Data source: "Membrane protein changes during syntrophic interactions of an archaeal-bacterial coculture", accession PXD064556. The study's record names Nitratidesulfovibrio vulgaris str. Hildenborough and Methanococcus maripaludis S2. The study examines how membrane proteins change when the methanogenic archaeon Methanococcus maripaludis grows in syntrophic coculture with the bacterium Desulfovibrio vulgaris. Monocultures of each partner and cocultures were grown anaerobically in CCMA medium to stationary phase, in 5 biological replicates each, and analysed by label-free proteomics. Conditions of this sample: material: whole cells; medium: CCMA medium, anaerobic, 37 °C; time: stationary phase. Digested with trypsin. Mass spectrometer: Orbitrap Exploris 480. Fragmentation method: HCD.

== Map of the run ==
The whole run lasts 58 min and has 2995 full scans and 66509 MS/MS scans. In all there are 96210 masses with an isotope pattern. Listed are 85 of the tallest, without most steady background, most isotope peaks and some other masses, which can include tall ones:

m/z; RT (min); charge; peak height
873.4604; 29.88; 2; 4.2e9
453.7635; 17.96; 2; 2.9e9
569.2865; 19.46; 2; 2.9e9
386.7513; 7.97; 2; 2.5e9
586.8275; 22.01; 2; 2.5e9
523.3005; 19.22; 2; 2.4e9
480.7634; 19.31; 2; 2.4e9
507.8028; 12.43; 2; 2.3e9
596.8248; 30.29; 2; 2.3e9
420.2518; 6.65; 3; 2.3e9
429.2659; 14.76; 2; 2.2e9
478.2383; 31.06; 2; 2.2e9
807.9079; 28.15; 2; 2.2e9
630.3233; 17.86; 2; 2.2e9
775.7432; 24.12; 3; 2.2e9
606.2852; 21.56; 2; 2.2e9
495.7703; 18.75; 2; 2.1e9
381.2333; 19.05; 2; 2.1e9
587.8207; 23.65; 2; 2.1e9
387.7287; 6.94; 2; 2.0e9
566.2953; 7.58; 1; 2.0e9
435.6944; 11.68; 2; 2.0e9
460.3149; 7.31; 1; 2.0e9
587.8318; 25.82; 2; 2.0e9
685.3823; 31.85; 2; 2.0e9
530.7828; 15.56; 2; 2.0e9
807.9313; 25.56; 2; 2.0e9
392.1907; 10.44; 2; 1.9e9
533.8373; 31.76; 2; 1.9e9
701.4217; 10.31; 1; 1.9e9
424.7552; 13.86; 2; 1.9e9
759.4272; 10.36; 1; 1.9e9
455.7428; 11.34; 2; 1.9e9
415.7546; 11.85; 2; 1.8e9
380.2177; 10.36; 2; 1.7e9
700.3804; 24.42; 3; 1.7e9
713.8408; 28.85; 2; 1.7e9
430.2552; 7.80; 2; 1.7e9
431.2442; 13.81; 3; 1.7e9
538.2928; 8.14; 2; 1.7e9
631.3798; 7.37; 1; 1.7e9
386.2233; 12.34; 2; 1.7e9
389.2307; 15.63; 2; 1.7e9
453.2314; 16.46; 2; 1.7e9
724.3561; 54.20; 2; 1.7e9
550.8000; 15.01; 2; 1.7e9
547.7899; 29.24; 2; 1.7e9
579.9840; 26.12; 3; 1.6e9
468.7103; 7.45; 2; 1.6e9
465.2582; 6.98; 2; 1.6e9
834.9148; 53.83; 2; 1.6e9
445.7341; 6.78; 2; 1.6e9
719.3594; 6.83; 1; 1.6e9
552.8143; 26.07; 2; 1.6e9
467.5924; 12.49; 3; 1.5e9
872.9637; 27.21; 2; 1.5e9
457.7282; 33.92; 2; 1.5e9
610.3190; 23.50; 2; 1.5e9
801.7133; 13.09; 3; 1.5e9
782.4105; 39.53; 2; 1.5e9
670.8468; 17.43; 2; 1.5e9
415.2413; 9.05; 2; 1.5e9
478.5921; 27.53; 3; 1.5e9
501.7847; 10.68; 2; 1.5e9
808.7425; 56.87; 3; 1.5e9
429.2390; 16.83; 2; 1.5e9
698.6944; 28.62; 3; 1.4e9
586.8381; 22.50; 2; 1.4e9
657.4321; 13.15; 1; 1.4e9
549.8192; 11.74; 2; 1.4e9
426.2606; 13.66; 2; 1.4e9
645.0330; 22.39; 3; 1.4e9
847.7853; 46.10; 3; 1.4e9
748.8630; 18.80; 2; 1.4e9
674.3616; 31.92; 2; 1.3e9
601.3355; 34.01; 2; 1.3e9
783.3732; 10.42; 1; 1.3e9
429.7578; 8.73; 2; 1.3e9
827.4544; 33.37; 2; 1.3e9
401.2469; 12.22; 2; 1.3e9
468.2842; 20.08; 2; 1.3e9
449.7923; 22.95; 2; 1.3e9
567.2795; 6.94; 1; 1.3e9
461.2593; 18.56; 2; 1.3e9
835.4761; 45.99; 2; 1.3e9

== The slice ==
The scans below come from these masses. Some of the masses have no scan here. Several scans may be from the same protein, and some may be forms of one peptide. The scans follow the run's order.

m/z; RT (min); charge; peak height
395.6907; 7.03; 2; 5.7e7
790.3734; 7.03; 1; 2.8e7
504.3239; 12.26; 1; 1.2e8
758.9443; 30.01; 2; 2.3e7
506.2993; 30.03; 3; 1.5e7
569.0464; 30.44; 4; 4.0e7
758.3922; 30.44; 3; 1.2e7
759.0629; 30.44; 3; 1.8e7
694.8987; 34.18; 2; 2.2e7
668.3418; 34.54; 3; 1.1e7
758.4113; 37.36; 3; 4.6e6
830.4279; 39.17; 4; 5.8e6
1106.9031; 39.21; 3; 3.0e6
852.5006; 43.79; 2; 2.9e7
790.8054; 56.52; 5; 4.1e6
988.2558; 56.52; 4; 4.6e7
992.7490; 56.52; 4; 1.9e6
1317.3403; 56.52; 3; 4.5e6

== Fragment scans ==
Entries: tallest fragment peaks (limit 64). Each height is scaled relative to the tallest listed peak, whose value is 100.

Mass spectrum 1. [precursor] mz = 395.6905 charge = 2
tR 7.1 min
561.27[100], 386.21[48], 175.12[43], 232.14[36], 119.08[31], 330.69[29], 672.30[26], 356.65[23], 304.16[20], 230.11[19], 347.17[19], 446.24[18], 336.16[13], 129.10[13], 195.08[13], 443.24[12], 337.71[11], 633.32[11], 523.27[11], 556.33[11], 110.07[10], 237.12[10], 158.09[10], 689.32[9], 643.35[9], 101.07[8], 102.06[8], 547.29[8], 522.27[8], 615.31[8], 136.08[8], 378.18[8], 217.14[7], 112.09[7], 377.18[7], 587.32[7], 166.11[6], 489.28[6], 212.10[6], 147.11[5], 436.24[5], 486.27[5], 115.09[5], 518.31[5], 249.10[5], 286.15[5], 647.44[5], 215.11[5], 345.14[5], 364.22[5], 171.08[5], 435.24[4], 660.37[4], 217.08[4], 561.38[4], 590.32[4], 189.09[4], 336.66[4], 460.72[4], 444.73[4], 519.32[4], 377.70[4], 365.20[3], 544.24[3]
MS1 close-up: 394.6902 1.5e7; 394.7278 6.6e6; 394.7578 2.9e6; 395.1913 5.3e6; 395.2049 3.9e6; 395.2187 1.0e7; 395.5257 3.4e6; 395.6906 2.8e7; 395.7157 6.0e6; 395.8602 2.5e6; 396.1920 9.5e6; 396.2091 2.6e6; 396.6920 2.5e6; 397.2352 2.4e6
Ion assignments: y1+ +R at 175.12, y2+ +G at 232.14, y3+ +D at 347.17, y4+ +V at 446.24, y5+ +D at 561.27, y6+ +Q at 689.32, b2+ +TQ at 230.11, b3+ +D at 345.14, y1-NH3+ at 158.09, y2-NH3+ at 215.11, y5-NH3+ at 544.24, y6-NH3+ at 672.30, y6-H2O++ at 336.16, b2-H2O+ at 212.10, Q immonium at 101.07, R-NH3 immonium at 112.09
Proposed peptide: TQDVDGR (firm)
Source protein: Probable glycine dehydrogenase (decarboxylating) subunit 1 (gcvPA, Q72C59, Nitratidesulfovibrio vulgaris)

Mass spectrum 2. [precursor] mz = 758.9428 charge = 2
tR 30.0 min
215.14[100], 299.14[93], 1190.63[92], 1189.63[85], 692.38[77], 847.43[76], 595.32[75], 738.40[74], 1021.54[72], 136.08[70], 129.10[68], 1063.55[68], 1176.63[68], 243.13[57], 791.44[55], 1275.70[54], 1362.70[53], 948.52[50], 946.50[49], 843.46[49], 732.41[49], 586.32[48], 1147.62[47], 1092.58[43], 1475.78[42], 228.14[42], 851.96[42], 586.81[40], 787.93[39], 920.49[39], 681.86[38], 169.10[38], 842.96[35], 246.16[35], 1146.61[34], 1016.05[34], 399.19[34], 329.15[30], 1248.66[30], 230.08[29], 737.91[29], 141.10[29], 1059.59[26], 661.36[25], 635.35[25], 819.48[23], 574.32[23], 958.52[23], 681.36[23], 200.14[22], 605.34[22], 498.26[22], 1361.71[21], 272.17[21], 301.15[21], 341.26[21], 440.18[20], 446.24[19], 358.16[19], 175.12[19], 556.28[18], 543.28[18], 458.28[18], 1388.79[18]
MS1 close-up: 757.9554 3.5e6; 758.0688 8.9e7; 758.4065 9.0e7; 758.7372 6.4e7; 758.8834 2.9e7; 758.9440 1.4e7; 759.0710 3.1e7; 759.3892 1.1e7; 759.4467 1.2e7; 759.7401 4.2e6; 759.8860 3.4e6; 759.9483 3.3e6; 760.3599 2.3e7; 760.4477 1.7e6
Ion assignments: y1+ +R at 175.12, y5+ at 635.35, y7+ +AL at 819.48, y8+ +E at 948.52, y9+ +D at 1063.55, y10+ +I at 1176.63, y11+ +V at 1275.70, y12+ +L at 1388.79, b3+ +KLV at 341.26, Y immonium at 136.08
Proposed peptide: KLVIDEALSPIYR (firm)
Source protein: Probable glycine dehydrogenase (decarboxylating) subunit 1 (gcvPA, Q72C59, Nitratidesulfovibrio vulgaris)
Likely interfering peptide: LEDGGVQVLNTSLVDASKAEAR [z=3] - b2+ at 243.13, y2+ at 246.16, b3+ at 358.16, y4+ at 446.24, y6+ at 661.36, y7+ at 732.41, y8+ at 847.43, y9+ at 946.50, y10+ at 1059.59, y13+ at 1361.71

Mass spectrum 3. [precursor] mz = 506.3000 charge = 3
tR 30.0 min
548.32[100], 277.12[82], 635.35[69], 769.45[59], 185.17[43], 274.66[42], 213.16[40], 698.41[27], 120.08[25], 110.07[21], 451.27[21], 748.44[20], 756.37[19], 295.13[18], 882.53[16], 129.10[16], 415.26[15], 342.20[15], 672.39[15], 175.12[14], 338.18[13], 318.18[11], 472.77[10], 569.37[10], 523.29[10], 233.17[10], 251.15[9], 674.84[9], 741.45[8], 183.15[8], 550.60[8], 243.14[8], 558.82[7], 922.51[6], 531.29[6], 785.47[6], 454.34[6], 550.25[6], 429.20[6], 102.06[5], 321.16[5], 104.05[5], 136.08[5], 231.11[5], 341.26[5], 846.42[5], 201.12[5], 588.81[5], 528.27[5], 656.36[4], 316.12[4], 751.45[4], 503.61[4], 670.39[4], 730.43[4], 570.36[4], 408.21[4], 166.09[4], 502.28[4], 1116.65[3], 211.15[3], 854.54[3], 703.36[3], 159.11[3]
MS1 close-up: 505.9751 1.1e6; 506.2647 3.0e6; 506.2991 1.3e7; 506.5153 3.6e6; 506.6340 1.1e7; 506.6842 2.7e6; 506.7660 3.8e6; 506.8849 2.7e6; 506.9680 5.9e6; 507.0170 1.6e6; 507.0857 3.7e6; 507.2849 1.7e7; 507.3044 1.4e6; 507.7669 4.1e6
Same neutral mass as scan 2, at another charge and at about the same time. The peaks in common include that scan's b3+, y1+ and y5+.
Ion assignments: y1+ +R at 175.12, y2+ +Y at 338.18, y3+ +I at 451.27, y4+ +P at 548.32, y4++ at 274.66, y5+ +S at 635.35, y5++ at 318.18, y6+ +L at 748.44, y10++ at 588.81, b3+ +KLV at 341.26, b4+ +I at 454.34, b5+ +D at 569.37, b6+ +E at 698.41, b7+ +A at 769.45, b8+ +L at 882.53, y2-NH3+ at 321.16, y4-NH3+ at 531.29, y6-H2O+ at 730.43, b7-H2O+ at 751.45, a7+ at 741.45, a8+ at 854.54, int. PI-CO at 183.15, int. LV-CO at 185.17, int. LS at 201.12, int. PI at 211.15, int. LV at 213.16, int. DEA at 316.12, int. IDEA at 429.20, E immonium at 102.06, Y immonium at 136.08
Proposed peptide: KLVIDEALSPIYR (firm)
Source protein: Probable glycine dehydrogenase (decarboxylating) subunit 1 (gcvPA, Q72C59, Nitratidesulfovibrio vulgaris)

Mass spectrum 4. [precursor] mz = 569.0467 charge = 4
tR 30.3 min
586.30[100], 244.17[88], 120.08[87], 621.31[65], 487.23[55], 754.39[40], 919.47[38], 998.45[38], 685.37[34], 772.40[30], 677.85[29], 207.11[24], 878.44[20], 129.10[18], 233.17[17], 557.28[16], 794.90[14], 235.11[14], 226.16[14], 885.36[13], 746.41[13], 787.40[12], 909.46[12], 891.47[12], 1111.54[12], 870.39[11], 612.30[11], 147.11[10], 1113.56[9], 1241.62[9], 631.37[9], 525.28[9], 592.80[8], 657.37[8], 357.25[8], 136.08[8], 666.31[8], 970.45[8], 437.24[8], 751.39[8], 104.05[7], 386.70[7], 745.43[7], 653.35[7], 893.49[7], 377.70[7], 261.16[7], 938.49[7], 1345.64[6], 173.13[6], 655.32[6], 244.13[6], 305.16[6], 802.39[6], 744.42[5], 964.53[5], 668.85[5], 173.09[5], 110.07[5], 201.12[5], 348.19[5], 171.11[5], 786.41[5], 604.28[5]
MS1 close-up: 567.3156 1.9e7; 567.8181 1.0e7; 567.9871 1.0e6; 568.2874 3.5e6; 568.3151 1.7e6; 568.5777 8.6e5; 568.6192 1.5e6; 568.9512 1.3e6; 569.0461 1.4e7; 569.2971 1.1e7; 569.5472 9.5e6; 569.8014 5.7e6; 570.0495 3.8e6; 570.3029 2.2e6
Ion assignments: y1+ +K at 147.11, y2+ +P at 244.17, y3+ +I at 357.25, y5+ +HH at 631.37, y7+ +YD at 909.46, y9+ +GF at 1113.56, y9++ at 557.28, y10++ +A at 592.80, y11+ +G at 1241.62, y11++ at 621.31, y12++ +L at 677.85, y13++ +F at 751.39, y14++ +S at 794.90, b4+ at 487.23, b5+ +V at 586.30, b6+ +V at 685.37, b7+ +S at 772.40, b7++ at 386.70, b8+ +F at 919.47, y1-H2O+ at 129.10, y2-H2O+ at 226.16, y11-H2O++ at 612.30, b4-H2O++ at 235.11, b7-H2O+ at 754.39, b7-H2O++ at 377.70, a6+ at 657.37, a8+ at 891.47, int. LG at 171.11, int. FL-CO at 233.17, int. FL at 261.16, int. SFL at 348.19, H immonium at 110.07, F immonium at 120.08, Y immonium at 136.08
Proposed peptide: NRTDVVSFLGAGFYDHHIPK (firm)
Source protein: Probable glycine dehydrogenase (decarboxylating) subunit 1 (gcvPA, Q72C59, Nitratidesulfovibrio vulgaris)

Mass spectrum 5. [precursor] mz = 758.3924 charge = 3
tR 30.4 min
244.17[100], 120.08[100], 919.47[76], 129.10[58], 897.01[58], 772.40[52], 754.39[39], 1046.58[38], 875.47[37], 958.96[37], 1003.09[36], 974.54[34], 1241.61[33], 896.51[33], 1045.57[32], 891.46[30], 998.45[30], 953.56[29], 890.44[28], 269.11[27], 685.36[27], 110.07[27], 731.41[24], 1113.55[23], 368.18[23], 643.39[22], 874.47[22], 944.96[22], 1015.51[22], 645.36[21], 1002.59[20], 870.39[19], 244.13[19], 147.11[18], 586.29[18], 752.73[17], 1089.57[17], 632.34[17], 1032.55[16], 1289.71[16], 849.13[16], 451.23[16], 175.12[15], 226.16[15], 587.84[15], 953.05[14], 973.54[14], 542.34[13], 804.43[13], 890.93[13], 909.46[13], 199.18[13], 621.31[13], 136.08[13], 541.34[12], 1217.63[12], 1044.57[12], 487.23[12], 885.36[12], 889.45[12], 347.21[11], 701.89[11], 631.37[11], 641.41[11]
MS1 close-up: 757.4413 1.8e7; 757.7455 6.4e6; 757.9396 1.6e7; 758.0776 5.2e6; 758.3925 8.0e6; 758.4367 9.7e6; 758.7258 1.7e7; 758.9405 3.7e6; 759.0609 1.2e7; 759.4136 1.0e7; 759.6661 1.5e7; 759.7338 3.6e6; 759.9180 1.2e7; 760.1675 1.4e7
The same neutral mass as scan 4, at another charge and at about the same time. Shared peaks include scan 4's b8+, y1+, y2+, y5+, y7+, y9+, y11+ and y11++.
Ion assignments: y1+ +K at 147.11, y2+ +P at 244.17, y5+ +HHI at 631.37, y7+ +YD at 909.46, y9+ +GF at 1113.55, y11+ +GA at 1241.61, y11++ at 621.31, b4+ at 487.23, b6+ +VV at 685.36, b7+ +S at 772.40, b8+ +F at 919.47, b9+ +L at 1032.55, b10+ +G at 1089.57, b12+ +AG at 1217.63, b17++ at 958.96, b18++ +I at 1015.51, y1-H2O+ at 129.10, y2-H2O+ at 226.16, y7-H2O+ at 891.46, b7-H2O+ at 754.39, b8-H2O++ at 451.23, H immonium at 110.07, F immonium at 120.08, Y immonium at 136.08
Proposed peptide: NRTDVVSFLGAGFYDHHIPK (firm)
Source protein: Probable glycine dehydrogenase (decarboxylating) subunit 1 (gcvPA, Q72C59, Nitratidesulfovibrio vulgaris)
Likely interfering peptide: ILDKAVAEIVDTAR [z=2] - y1+ at 175.12, y3+ at 347.21, b5+ at 541.34, y8+ at 874.47, y9+ at 973.54, y10+ at 1044.57

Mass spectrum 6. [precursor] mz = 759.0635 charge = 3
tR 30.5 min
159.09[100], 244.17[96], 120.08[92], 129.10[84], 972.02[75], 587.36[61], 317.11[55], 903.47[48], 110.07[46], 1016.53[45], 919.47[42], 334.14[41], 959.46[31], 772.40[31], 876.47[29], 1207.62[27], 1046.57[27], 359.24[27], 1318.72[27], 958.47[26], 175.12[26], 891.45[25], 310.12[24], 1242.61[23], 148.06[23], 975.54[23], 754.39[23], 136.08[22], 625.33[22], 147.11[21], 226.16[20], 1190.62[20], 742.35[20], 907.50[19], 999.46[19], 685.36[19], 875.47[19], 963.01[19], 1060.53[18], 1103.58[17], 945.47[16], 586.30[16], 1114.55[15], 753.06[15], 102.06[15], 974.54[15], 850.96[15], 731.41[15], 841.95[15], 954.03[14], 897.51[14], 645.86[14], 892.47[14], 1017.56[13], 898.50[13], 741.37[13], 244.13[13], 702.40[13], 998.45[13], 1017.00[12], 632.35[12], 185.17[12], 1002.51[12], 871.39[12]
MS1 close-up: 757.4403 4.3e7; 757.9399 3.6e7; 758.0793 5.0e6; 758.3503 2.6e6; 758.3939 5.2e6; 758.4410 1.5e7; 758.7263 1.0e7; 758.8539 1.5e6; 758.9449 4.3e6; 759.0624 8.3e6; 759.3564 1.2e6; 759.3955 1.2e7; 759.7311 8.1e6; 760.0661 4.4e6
Ion assignments: y1+ +K at 147.11, y2+ +P at 244.17, b5+ at 586.30, b6+ +V at 685.36, b7+ +S at 772.40, b8+ +F at 919.47, y1-H2O+ at 129.10, y2-H2O+ at 226.16, y7-H2O+ at 891.45, b7-H2O+ at 754.39, H immonium at 110.07, F immonium at 120.08, Y immonium at 136.08
Proposed peptide: NRTDVVSFLGAGFYDHHIPK selected as M+2 (good)
Source protein: Probable glycine dehydrogenase (decarboxylating) subunit 1 (gcvPA, Q72C59, Nitratidesulfovibrio vulgaris)

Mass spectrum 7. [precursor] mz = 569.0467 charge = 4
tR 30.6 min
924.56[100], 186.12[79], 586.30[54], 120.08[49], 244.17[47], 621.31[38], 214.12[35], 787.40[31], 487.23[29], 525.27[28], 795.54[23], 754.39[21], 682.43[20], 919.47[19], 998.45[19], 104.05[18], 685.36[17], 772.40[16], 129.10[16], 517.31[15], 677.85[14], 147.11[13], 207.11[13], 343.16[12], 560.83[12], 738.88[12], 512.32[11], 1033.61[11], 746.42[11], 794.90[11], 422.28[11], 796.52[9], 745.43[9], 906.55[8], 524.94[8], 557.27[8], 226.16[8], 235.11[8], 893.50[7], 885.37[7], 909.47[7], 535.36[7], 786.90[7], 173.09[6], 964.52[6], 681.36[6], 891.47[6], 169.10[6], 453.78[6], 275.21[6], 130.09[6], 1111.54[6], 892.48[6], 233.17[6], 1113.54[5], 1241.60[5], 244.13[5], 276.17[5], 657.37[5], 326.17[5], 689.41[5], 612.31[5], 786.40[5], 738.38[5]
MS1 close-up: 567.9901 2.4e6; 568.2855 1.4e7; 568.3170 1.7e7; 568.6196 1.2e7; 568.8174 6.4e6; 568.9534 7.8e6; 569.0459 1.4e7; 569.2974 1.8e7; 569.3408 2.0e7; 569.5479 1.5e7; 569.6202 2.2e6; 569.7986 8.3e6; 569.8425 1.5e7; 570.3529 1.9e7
The same precursor as scan 4 and at about the same time. Shared peaks include that scan's y1+, y2+, y7+, y9++, y11+, y11++, y12++ and y14++.
Ion assignments: y1+ +K at 147.11, y2+ +P at 244.17, y7+ at 909.47, y9++ +GF at 557.27, y11+ +GA at 1241.60, y11++ at 621.31, y12++ +L at 677.85, y14++ +SF at 794.90, b4+ at 487.23, b5+ +V at 586.30, b6+ +V at 685.36, b7+ +S at 772.40, b8+ +F at 919.47, y1-H2O+ at 129.10, y1-NH3+ at 130.09, y2-H2O+ at 226.16, b4-H2O++ at 235.11, b7-H2O+ at 754.39, a6+ at 657.37, a8+ at 891.47, F immonium at 120.08
Proposed peptide: NRTDVVSFLGAGFYDHHIPK (firm)
Source protein: Probable glycine dehydrogenase (decarboxylating) subunit 1 (gcvPA, Q72C59, Nitratidesulfovibrio vulgaris)
Likely interfering peptide: NVELFIFKK [z=2] - b2+ at 214.12, y2+ at 275.21, b3+ at 343.16, y3+ at 422.28, y4+ at 535.36, y5+ at 682.43, y7+ at 924.56

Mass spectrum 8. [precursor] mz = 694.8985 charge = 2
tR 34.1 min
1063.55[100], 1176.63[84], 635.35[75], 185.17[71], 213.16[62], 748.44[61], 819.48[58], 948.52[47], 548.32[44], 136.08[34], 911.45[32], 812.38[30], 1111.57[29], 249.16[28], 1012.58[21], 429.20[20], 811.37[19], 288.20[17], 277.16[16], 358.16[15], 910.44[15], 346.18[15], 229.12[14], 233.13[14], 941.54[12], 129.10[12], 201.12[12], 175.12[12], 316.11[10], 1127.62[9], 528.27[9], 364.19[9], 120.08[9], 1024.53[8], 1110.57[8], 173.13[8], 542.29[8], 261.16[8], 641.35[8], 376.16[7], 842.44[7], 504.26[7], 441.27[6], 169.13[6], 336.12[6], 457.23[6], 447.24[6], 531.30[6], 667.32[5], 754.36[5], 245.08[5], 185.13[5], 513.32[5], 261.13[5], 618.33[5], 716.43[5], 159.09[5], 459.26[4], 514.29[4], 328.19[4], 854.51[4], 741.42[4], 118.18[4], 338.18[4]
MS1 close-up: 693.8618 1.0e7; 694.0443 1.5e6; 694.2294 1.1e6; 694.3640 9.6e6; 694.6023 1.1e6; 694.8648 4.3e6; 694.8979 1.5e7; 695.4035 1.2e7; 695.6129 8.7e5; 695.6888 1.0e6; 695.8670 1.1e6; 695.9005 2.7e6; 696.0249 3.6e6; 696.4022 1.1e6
Compared with scan 2, this peptide measures about 128.09 Da lighter. The peaks in common include that scan's y1+, y5+, y7+, y8+, y9+ and y10+.
Ion assignments: y1+ +R at 175.12, y2+ +Y at 338.18, y4+ +PI at 548.32, y5+ +S at 635.35, y6+ +L at 748.44, y7+ +A at 819.48, y8+ +E at 948.52, y9+ +D at 1063.55, y10+ +I at 1176.63, b2+ +LV at 213.16, b4+ +ID at 441.27, b6+ +EA at 641.35, y4-NH3+ at 531.30, a2+ at 185.17, int. LS-CO at 173.13, int. AL at 185.13, int. LS at 201.12, int. ID at 229.12, int. DE at 245.08, int. DEA at 316.11, int. VID at 328.19, int. IDE at 358.16, int. IDEA at 429.20, int. VIDE at 457.23, Y immonium at 136.08
Proposed peptide: LVIDEALSPIYR (firm)
Source protein: Probable glycine dehydrogenase (decarboxylating) subunit 1 (gcvPA, Q72C59, Nitratidesulfovibrio vulgaris)
Likely interfering peptide: YLSIVGSYGWGGK [z=2] - y3+ at 261.16, b2+ at 277.16, b3+ at 364.19, y4+ at 447.24, y5+ at 504.26, y6+ at 667.32, y8+ at 811.37, y9+ at 910.44, y11+ at 1110.57

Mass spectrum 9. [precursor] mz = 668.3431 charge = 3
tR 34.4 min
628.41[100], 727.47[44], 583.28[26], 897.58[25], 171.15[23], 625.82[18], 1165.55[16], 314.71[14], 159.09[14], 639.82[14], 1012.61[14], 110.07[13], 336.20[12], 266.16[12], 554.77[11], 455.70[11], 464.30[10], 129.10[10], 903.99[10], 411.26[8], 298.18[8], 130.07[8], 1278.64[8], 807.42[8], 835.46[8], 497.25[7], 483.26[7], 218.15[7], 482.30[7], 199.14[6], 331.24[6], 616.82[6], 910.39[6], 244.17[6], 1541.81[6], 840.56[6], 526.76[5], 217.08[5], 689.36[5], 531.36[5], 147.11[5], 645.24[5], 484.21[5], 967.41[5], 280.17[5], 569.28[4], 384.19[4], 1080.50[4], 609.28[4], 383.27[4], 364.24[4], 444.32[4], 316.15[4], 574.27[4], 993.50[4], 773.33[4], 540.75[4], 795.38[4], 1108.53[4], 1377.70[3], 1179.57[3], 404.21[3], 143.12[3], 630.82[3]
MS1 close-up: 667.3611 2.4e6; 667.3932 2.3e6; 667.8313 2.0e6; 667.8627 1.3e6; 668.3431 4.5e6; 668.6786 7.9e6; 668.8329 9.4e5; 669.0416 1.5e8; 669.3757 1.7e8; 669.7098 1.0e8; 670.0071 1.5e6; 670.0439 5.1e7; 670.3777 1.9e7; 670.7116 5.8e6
Against scan 5, the neutral mass is about 270.15 Da lighter. Recurring here: scan 5's y1+ and y2+. Shifted by that mass: that scan's b4+ to 217.08 (b2+ here).
Ion assignments: y1+ +K at 147.11, y2+ +P at 244.17, b2+ +TD at 217.08, b3+ +V at 316.15, y1-H2O+ at 129.10, H immonium at 110.07
Proposed peptide: TDVVSFLGAGFYDHHIPK (tentative)
Source protein: Probable glycine dehydrogenase (decarboxylating) subunit 1 (gcvPA, Q72C59, Nitratidesulfovibrio vulgaris), if the peptide is right
Likely interfering peptide: VVHKPMDWDGIVPSLLAK [z=3] - b2+ at 199.14, y2+ at 218.15, y3+ at 331.24, b3+ at 336.20, y4+ at 444.32, b4+ at 464.30, y6+ at 628.41, y7+ at 727.47, b7+ at 807.42, y9+ at 897.58, b8+ at 993.50, y10+ at 1012.61, b9+ at 1108.53, b10+ at 1165.55, b11+ at 1278.64, b12+ at 1377.70, y14+ at 1541.81

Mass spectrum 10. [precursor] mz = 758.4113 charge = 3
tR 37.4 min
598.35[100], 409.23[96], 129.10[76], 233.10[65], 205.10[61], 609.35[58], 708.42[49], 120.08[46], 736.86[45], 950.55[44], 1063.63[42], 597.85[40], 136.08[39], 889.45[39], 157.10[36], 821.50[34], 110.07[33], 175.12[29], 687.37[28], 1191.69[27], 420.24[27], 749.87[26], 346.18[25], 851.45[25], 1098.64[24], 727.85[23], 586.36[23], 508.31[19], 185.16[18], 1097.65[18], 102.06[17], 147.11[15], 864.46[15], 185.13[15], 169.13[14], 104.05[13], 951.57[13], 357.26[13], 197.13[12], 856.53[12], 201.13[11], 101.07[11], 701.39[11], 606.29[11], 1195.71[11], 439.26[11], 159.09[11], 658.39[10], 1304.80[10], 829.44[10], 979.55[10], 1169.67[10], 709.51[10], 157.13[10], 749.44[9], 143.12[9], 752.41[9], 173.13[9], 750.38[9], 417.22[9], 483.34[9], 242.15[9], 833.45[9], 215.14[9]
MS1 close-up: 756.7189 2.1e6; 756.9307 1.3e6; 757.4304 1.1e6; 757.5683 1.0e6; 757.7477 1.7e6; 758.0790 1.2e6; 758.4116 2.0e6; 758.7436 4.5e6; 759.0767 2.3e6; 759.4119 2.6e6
Ion assignments: y1+ +R at 175.12, y3+ +PH at 409.23, y4+ +V at 508.31, y5+ +T at 609.35, y6+ +V at 708.42, y7+ +L at 821.50, y8+ +E at 950.55, y9+ +L at 1063.63, y10+ +Q at 1191.69, b2+ +TM at 233.10, b3+ +L at 346.18, b4+ +A at 417.22, a2+ at 205.10, precursor-H2O+++ at 752.41, int. LA-CO at 157.13, int. VP-CO at 169.13, int. VT-CO at 173.13, int. LA at 185.13, int. VP at 197.13, int. VT at 201.13, int. LQ at 242.15, Q immonium at 101.07, E immonium at 102.06, M immonium at 104.05, H immonium at 110.07, Y immonium at 136.08
Proposed peptide: TMLASYTSNLQLELVTVPHR (firm)
Source protein: Probable glycine dehydrogenase (decarboxylating) subunit 1 (gcvPA, Q72C59, Nitratidesulfovibrio vulgaris)

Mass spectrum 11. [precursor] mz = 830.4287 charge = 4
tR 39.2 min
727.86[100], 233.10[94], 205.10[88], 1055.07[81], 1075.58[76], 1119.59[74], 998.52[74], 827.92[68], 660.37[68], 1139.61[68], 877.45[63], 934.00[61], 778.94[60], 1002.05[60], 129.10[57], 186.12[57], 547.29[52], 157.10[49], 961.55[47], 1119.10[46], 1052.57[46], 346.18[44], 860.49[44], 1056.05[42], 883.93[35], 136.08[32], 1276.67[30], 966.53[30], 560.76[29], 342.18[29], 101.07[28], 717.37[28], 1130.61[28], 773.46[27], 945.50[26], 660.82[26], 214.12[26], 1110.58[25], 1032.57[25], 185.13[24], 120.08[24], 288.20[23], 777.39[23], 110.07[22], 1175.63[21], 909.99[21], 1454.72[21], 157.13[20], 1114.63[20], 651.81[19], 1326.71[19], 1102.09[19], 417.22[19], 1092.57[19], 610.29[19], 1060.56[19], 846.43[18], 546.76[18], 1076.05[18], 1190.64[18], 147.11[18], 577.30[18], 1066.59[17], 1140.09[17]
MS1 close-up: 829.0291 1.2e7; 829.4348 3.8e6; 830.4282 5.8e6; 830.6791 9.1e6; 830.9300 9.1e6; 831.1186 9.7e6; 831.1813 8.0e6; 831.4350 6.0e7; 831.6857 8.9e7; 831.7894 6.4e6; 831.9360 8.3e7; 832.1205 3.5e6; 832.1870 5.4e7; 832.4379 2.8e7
Against scan 10, the neutral mass is about 1045.47 Da heavier. The peaks in common include scan 10's b2+, b3+ and b4+. Moved by the same mass: that scan's y3+ to 1454.72 (y13+ here).
Ion assignments: y1+ +K at 147.11, y5+ at 577.30, y13+ at 1454.72, y13++ at 727.86, y14++ +V at 777.39, y15++ +T at 827.92, y16++ +V at 877.45, y17++ +L at 934.00, y18++ +E at 998.52, y19++ +L at 1055.07, y20++ +Q at 1119.10, y21++ +L at 1175.63, b2+ +TM at 233.10, b3+ +L at 346.18, b4+ +A at 417.22, y1-H2O+ at 129.10, y20-NH3++ at 1110.58, b20-NH3++ at 1119.59, a2+ at 205.10, int. LA-CO at 157.13, int. LA at 185.13, Q immonium at 101.07, H immonium at 110.07, Y immonium at 136.08
Proposed peptide: TMLASYTSNLQLELVTVPHRDGLSDMDALK (firm)
Source protein: Probable glycine dehydrogenase (decarboxylating) subunit 1 (gcvPA, Q72C59, Nitratidesulfovibrio vulgaris)
Likely interfering peptide: NVQFALNSAKLDASATSILTEAAR [z=3] - b2+ at 214.12, b3+ at 342.18, y5+ at 547.29, y6+ at 660.37, y7+ at 773.46, y8+ at 860.49, y12+ at 1190.64

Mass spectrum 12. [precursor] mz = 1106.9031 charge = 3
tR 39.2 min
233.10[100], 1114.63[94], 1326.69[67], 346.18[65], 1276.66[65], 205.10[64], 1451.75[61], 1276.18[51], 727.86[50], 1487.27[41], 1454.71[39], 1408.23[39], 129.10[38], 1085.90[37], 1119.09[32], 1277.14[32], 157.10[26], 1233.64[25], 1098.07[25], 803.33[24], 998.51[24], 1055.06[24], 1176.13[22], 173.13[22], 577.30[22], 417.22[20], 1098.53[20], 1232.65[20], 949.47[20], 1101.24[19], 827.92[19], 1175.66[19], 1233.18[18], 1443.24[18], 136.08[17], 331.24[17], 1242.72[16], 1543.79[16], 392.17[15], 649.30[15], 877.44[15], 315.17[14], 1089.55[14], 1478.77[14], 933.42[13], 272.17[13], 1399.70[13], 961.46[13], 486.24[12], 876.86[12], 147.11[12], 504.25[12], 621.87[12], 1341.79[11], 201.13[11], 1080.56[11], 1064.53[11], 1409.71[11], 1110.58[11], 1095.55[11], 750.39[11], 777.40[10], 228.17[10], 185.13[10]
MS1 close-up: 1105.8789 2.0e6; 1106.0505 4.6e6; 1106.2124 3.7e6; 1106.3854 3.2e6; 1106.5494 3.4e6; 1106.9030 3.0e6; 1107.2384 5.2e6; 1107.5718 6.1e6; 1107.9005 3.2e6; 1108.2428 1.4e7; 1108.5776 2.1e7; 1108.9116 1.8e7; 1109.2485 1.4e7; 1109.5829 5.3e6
Same neutral mass as scan 11, at another charge and at about the same time. Shared peaks include that scan's y5+, y13+, y13++, y14++, y15++, y18++, y19++ and y20++.
Ion assignments: y1+ +K at 147.11, y3+ +AL at 331.24, y5+ +MD at 577.30, y9+ at 949.47, y13+ at 1454.71, y13++ at 727.86, y14++ +V at 777.40, y15++ +T at 827.92, y18++ +ELV at 998.51, y19++ +L at 1055.06, y20++ +Q at 1119.09, y22++ +NL at 1232.65, y23++ +S at 1276.18, y24++ +T at 1326.69, y25++ +Y at 1408.23, y26++ +S at 1451.75, y27++ +A at 1487.27, y28++ +L at 1543.79, b2+ +TM at 233.10, b3+ +L at 346.18, b4+ +A at 417.22, b5+ +S at 504.25, y1-H2O+ at 129.10, y20-NH3++ at 1110.58, y25-NH3++ at 1399.70, y26-NH3++ at 1443.24, y27-NH3++ at 1478.77, b5-H2O+ at 486.24, b6-H2O+ at 649.30, b10-H2O+ at 1064.53, a2+ at 205.10, precursor-NH3+++ at 1101.24, int. VT-CO at 173.13, int. LA at 185.13, int. VT at 201.13, int. SNL at 315.17, Y immonium at 136.08
Proposed peptide: TMLASYTSNLQLELVTVPHRDGLSDMDALK (firm)
Source protein: Probable glycine dehydrogenase (decarboxylating) subunit 1 (gcvPA, Q72C59, Nitratidesulfovibrio vulgaris)

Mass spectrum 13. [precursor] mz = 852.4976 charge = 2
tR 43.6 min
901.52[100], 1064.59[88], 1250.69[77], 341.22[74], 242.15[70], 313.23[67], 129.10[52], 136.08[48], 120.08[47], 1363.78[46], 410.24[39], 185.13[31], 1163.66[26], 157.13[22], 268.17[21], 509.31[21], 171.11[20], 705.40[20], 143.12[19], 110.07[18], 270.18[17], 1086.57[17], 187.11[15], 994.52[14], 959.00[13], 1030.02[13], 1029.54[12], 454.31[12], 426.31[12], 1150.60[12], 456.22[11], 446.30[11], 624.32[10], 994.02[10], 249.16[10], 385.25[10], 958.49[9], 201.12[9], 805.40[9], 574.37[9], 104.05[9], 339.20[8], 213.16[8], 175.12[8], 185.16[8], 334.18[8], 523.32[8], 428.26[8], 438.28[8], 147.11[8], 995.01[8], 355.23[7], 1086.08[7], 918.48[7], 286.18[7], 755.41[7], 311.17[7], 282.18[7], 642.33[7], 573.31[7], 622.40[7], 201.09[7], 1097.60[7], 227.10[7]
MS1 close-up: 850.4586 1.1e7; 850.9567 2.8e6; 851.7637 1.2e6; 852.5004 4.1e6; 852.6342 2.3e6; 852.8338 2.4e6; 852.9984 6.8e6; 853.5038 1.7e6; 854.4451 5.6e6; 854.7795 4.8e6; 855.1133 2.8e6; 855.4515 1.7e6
Ion assignments: y1+ +K at 147.11, y4+ +SVL at 446.30, y6+ +MQ at 705.40, y8+ +PV at 901.52, y9+ +Y at 1064.59, y10+ +V at 1163.66, y11+ +S at 1250.69, y12+ +I at 1363.78, b2+ +AL at 185.13, b3+ +G at 242.15, b4+ +V at 341.22, b5+ +I at 454.31, y1-H2O+ at 129.10, b6-H2O+ at 523.32, b7-H2O+ at 622.40, a2+ at 157.13, a4+ at 313.23, a5+ at 426.31, int. LG-CO at 143.12, int. LG at 171.11, int. VI-CO at 185.16, int. SV at 187.11, int. IS at 201.12, int. VI at 213.16, int. LGV at 270.18, int. QSVL at 428.26, int. PVMQSV at 642.33, M immonium at 104.05, Y immonium at 136.08
Proposed peptide: ALGVISVYPVMQSVLK (firm)
Source protein: Probable glycine dehydrogenase (decarboxylating) subunit 1 (gcvPA, Q72C59, Nitratidesulfovibrio vulgaris)

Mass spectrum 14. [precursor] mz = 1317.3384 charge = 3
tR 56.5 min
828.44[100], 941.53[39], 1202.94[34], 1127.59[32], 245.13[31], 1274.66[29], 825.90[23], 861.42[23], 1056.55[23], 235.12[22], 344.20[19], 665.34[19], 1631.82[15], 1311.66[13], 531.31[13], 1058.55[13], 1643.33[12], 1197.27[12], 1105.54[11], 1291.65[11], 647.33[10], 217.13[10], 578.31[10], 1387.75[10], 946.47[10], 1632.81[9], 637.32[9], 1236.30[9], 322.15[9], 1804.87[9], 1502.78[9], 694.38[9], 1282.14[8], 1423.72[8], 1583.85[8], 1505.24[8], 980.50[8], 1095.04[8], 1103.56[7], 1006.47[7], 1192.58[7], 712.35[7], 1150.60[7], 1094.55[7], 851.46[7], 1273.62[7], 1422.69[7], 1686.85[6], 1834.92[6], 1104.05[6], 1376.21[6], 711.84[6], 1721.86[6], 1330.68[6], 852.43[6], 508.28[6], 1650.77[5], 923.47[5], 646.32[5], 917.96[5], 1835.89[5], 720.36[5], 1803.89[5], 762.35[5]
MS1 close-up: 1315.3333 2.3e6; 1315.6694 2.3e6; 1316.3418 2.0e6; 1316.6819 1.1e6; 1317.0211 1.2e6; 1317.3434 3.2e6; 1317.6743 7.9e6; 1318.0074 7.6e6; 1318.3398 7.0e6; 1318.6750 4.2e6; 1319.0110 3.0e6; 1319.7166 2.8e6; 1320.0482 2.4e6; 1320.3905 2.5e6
Ion assignments: y4+ at 531.31, y7+ +PAE at 828.44, y8+ +I at 941.53, y9+ +D at 1056.55, y10+ +A at 1127.59, y11+ +F at 1274.66, y12+ +L at 1387.75, y12++ at 694.38, y13+ +D at 1502.78, y14+ +E at 1631.82, y16++ +TI at 923.47, y17++ +N at 980.50, y19++ +GV at 1058.55, y21++ +AI at 1150.60, y30++ at 1643.33, y31++ +S at 1686.85, y33++ +PH at 1803.89, y33+++ at 1202.94, b2+ +PF at 245.13, b3+ +V at 344.20, b5+ +PH at 578.31, b6+ +S at 665.34, b9+ +PED at 1006.47, b10+ +V at 1105.54, b11+ +S at 1192.58, b12+ +V at 1291.65, b12++ at 646.32, b13+ +M at 1422.69, b13++ at 711.84, b15++ +LD at 825.90, b16++ +A at 861.42, b17+ +I at 1834.92, b17++ at 917.96, b18++ +G at 946.47, b21++ +VNT at 1103.56, b24++ +IED at 1282.14, b28++ at 1505.24, b6-H2O+ at 647.33, b12-H2O+ at 1273.62, b12-H2O++ at 637.32, b21-H2O++ at 1094.55, b21-NH3++ at 1095.04, a2+ at 217.13, precursor-NH3+++ at 1311.66, int. PH at 235.12, int. PHS at 322.15, b13++ isotope at 712.35
Proposed peptide: PFVPHSPEDVSVMLDAIGVNTIEDLFADIPAEMRPK (firm)
Source protein: Probable glycine dehydrogenase (decarboxylating) subunit 1 (gcvPA, Q72C59, Nitratidesulfovibrio vulgaris)

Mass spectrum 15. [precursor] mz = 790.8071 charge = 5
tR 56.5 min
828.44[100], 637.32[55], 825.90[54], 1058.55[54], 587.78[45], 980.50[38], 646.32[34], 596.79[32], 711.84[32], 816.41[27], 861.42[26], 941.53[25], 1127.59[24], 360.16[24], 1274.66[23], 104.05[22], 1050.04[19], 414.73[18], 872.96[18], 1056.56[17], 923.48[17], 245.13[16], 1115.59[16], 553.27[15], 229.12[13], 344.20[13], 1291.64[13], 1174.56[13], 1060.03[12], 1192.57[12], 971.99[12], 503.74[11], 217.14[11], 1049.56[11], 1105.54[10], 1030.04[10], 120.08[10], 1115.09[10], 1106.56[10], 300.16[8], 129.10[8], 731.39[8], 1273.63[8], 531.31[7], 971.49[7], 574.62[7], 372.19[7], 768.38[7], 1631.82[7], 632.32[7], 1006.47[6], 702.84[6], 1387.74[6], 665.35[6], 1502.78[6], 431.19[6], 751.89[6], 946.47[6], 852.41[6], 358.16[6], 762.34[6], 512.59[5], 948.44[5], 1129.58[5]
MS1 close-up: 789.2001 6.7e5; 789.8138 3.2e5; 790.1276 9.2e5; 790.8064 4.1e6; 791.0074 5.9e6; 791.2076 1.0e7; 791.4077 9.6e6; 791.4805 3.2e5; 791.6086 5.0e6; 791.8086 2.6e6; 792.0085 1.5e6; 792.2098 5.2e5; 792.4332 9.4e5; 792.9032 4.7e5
Same neutral mass as scan 14, at another charge and at about the same time. Recurring here: that scan's y10+, y11+, y12+, y13+, y14+, y16++, y17++ and y19++.
Ion assignments: y4+ at 531.31, y6+ +AE at 731.39, y7+ +P at 828.44, y7++ at 414.73, y8+ +I at 941.53, y9+ +D at 1056.56, y10+ +A at 1127.59, y11+ +F at 1274.66, y12+ +L at 1387.74, y13+ +D at 1502.78, y13++ at 751.89, y14+ +E at 1631.82, y14++ at 816.41, y15++ +I at 872.96, y16++ +T at 923.48, y17++ +N at 980.50, y18++ +V at 1030.04, y19++ +G at 1058.55, y20++ +I at 1115.09, b2+ +PF at 245.13, b3+ +V at 344.20, b6+ +PHS at 665.35, b9+ +PED at 1006.47, b9++ at 503.74, b10+ +V at 1105.54, b10++ at 553.27, b11+ +S at 1192.57, b11++ at 596.79, b12+ +V at 1291.64, b12++ at 646.32, b13++ +M at 711.84, b14++ +L at 768.38, b15++ +D at 825.90, b16++ +A at 861.42, b18++ +IG at 946.47, y1-H2O+ at 129.10, y17-H2O++ at 971.49, y17-NH3++ at 971.99, y19-NH3++ at 1050.04, y20-NH3++ at 1106.56, b11-H2O+ at 1174.56, b11-H2O++ at 587.78, b12-H2O+ at 1273.63, b12-H2O++ at 637.32, b13-H2O++ at 702.84, b16-H2O++ at 852.41, a2+ at 217.14, int. LD at 229.12, int. LDA at 300.16, int. IED at 358.16, int. MLD at 360.16, int. GVNT at 372.19, M immonium at 104.05, F immonium at 120.08, y20++ isotope at 1115.59
Proposed peptide: PFVPHSPEDVSVMLDAIGVNTIEDLFADIPAEMRPK (firm)
Source protein: Probable glycine dehydrogenase (decarboxylating) subunit 1 (gcvPA, Q72C59, Nitratidesulfovibrio vulgaris)

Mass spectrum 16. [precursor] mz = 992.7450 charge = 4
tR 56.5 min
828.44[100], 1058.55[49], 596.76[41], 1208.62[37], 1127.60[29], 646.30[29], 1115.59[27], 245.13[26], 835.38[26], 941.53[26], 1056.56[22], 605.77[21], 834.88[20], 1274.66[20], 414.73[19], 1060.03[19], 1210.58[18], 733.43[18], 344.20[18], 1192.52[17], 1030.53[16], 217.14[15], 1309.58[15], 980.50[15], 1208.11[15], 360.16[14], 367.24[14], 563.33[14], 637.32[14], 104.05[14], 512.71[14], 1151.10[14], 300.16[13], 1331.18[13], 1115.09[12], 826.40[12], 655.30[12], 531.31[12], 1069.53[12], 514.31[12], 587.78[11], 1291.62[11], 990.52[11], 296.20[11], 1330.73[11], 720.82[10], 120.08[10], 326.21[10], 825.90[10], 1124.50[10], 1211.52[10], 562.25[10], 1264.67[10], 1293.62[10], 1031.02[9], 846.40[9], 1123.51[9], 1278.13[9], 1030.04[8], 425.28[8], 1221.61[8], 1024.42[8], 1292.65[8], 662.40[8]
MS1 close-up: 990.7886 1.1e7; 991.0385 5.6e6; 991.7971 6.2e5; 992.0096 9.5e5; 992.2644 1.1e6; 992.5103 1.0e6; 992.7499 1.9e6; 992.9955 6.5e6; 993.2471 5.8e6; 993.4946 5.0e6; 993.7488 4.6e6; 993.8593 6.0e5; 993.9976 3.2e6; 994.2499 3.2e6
Ion assignments: y4+ at 531.31, y7+ +PAE at 828.44, y7++ at 414.73, y8+ +I at 941.53, y9+ +D at 1056.56, y10+ +A at 1127.60, y11+ +F at 1274.66, y17++ at 980.50, y18++ +V at 1030.04, y19++ +G at 1058.55, y20++ +I at 1115.09, y22++ +DA at 1208.11, y23++ +L at 1264.67, b2+ +PF at 245.13, b3+ +V at 344.20, b11-H2O++ at 587.78, b12-H2O++ at 637.32, a2+ at 217.14, int. LDA at 300.16, M immonium at 104.05, F immonium at 120.08, y18++ isotope at 1030.53, y20++ isotope at 1115.59, y22++ isotope at 1208.62
Proposed peptide: PFVPHSPEDVSVM[+15.9949]LDAIGVNTIEDLFADIPAEMRPK selected as M+2 (tentative); or PFVPH[+15.9949]SPEDVSVMLDAIGVNTIEDLFADIPAEMRPK selected as M+2 (speculative); or PFVPHSP[+15.9949]EDVSVMLDAIGVNTIEDLFADIPAEMRPK selected as M+2 (speculative); or PFVP[+15.9949]HSPEDVSVMLDAIGVNTIEDLFADIPAEMRPK selected as M+2 (speculative)
These differ only in where the modification sits.
Source protein: Probable glycine dehydrogenase (decarboxylating) subunit 1 (gcvPA, Q72C59, Nitratidesulfovibrio vulgaris)

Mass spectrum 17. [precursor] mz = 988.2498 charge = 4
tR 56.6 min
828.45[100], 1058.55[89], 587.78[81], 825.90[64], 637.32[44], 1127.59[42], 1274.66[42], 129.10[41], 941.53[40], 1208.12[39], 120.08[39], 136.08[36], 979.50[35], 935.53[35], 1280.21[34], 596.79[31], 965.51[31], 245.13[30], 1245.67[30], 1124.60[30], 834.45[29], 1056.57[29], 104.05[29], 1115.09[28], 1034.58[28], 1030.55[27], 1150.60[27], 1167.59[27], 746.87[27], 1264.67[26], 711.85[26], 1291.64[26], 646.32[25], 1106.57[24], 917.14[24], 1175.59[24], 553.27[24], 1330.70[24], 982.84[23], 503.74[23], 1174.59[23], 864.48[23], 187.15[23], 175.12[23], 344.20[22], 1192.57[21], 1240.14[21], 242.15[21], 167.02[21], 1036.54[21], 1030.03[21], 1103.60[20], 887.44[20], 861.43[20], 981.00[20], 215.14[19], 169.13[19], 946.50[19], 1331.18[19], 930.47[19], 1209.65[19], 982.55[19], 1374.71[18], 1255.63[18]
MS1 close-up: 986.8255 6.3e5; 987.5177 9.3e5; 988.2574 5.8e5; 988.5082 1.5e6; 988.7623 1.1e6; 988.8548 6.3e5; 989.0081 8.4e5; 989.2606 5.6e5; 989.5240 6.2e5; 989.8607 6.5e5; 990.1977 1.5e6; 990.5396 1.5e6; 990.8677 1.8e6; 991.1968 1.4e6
The same neutral mass as scan 14, at another charge and at about the same time. The peaks in common include that scan's b16++, y7+, y8+, y9+, y10+, y11+, y19++ and y21++.
Ion assignments: y7+ at 828.45, y8+ +I at 941.53, y9+ +D at 1056.57, y10+ +A at 1127.59, y11+ +F at 1274.66, y18++ at 1030.03, y19++ +G at 1058.55, y20++ +I at 1115.09, y21++ +A at 1150.60, y22++ +D at 1208.12, y23++ +L at 1264.67, b2+ +PF at 245.13, b3+ +V at 344.20, b9++ at 503.74, b10++ +V at 553.27, b11+ +S at 1192.57, b11++ at 596.79, b12+ +V at 1291.64, b12++ at 646.32, b13++ +M at 711.85, b15++ +LD at 825.90, b16++ +A at 861.43, y1-H2O+ at 129.10, y20-NH3++ at 1106.57, b11-H2O++ at 587.78, b12-H2O++ at 637.32, int. TI-CO at 187.15, int. TI at 215.14, int. AIG at 242.15, M immonium at 104.05, F immonium at 120.08
Proposed peptide: PFVPHSPEDVSVMLDAIGVNTIEDLFADIPAEMRPK (good)
Source protein: Probable glycine dehydrogenase (decarboxylating) subunit 1 (gcvPA, Q72C59, Nitratidesulfovibrio vulgaris)

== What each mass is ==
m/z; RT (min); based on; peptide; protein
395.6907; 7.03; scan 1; TQDVDGR; gcvPA
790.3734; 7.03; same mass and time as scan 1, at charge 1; TQDVDGR; gcvPA
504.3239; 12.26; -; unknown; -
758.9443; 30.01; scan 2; KLVIDEALSPIYR; gcvPA
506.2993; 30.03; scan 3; KLVIDEALSPIYR; gcvPA
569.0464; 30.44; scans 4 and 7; NRTDVVSFLGAGFYDHHIPK; gcvPA
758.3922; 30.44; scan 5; NRTDVVSFLGAGFYDHHIPK; gcvPA
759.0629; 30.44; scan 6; NRTDVVSFLGAGFYDHHIPK selected as M+2; gcvPA
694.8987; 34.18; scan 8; LVIDEALSPIYR; gcvPA
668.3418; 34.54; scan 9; TDVVSFLGAGFYDHHIPK (uncertain); gcvPA, if the peptide is right
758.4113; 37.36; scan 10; TMLASYTSNLQLELVTVPHR; gcvPA
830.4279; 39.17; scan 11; TMLASYTSNLQLELVTVPHRDGLSDMDALK; gcvPA
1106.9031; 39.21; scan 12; TMLASYTSNLQLELVTVPHRDGLSDMDALK; gcvPA
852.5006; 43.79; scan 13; ALGVISVYPVMQSVLK; gcvPA
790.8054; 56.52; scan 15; PFVPHSPEDVSVMLDAIGVNTIEDLFADIPAEMRPK; gcvPA
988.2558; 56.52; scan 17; PFVPHSPEDVSVMLDAIGVNTIEDLFADIPAEMRPK; gcvPA
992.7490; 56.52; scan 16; PFVPHSPEDVSVM[+15.9949]LDAIGVNTIEDLFADIPAEMRPK selected as M+2 (site uncertain); gcvPA
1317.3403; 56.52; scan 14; PFVPHSPEDVSVMLDAIGVNTIEDLFADIPAEMRPK; gcvPA

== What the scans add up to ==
- Scans 1, 2, 3, 4, 5, 6, 7, 8, 10, 11, 12, 13, 14, 15, 16 and 17: 8 peptides of Probable glycine dehydrogenase (decarboxylating) subunit 1 (gcvPA, Q72C59, Nitratidesulfovibrio vulgaris). These scans cover residues 2-37, 61-80, 152-194, 230-245 and 294-300 of its 443 residues. Scan 9 may belong here too.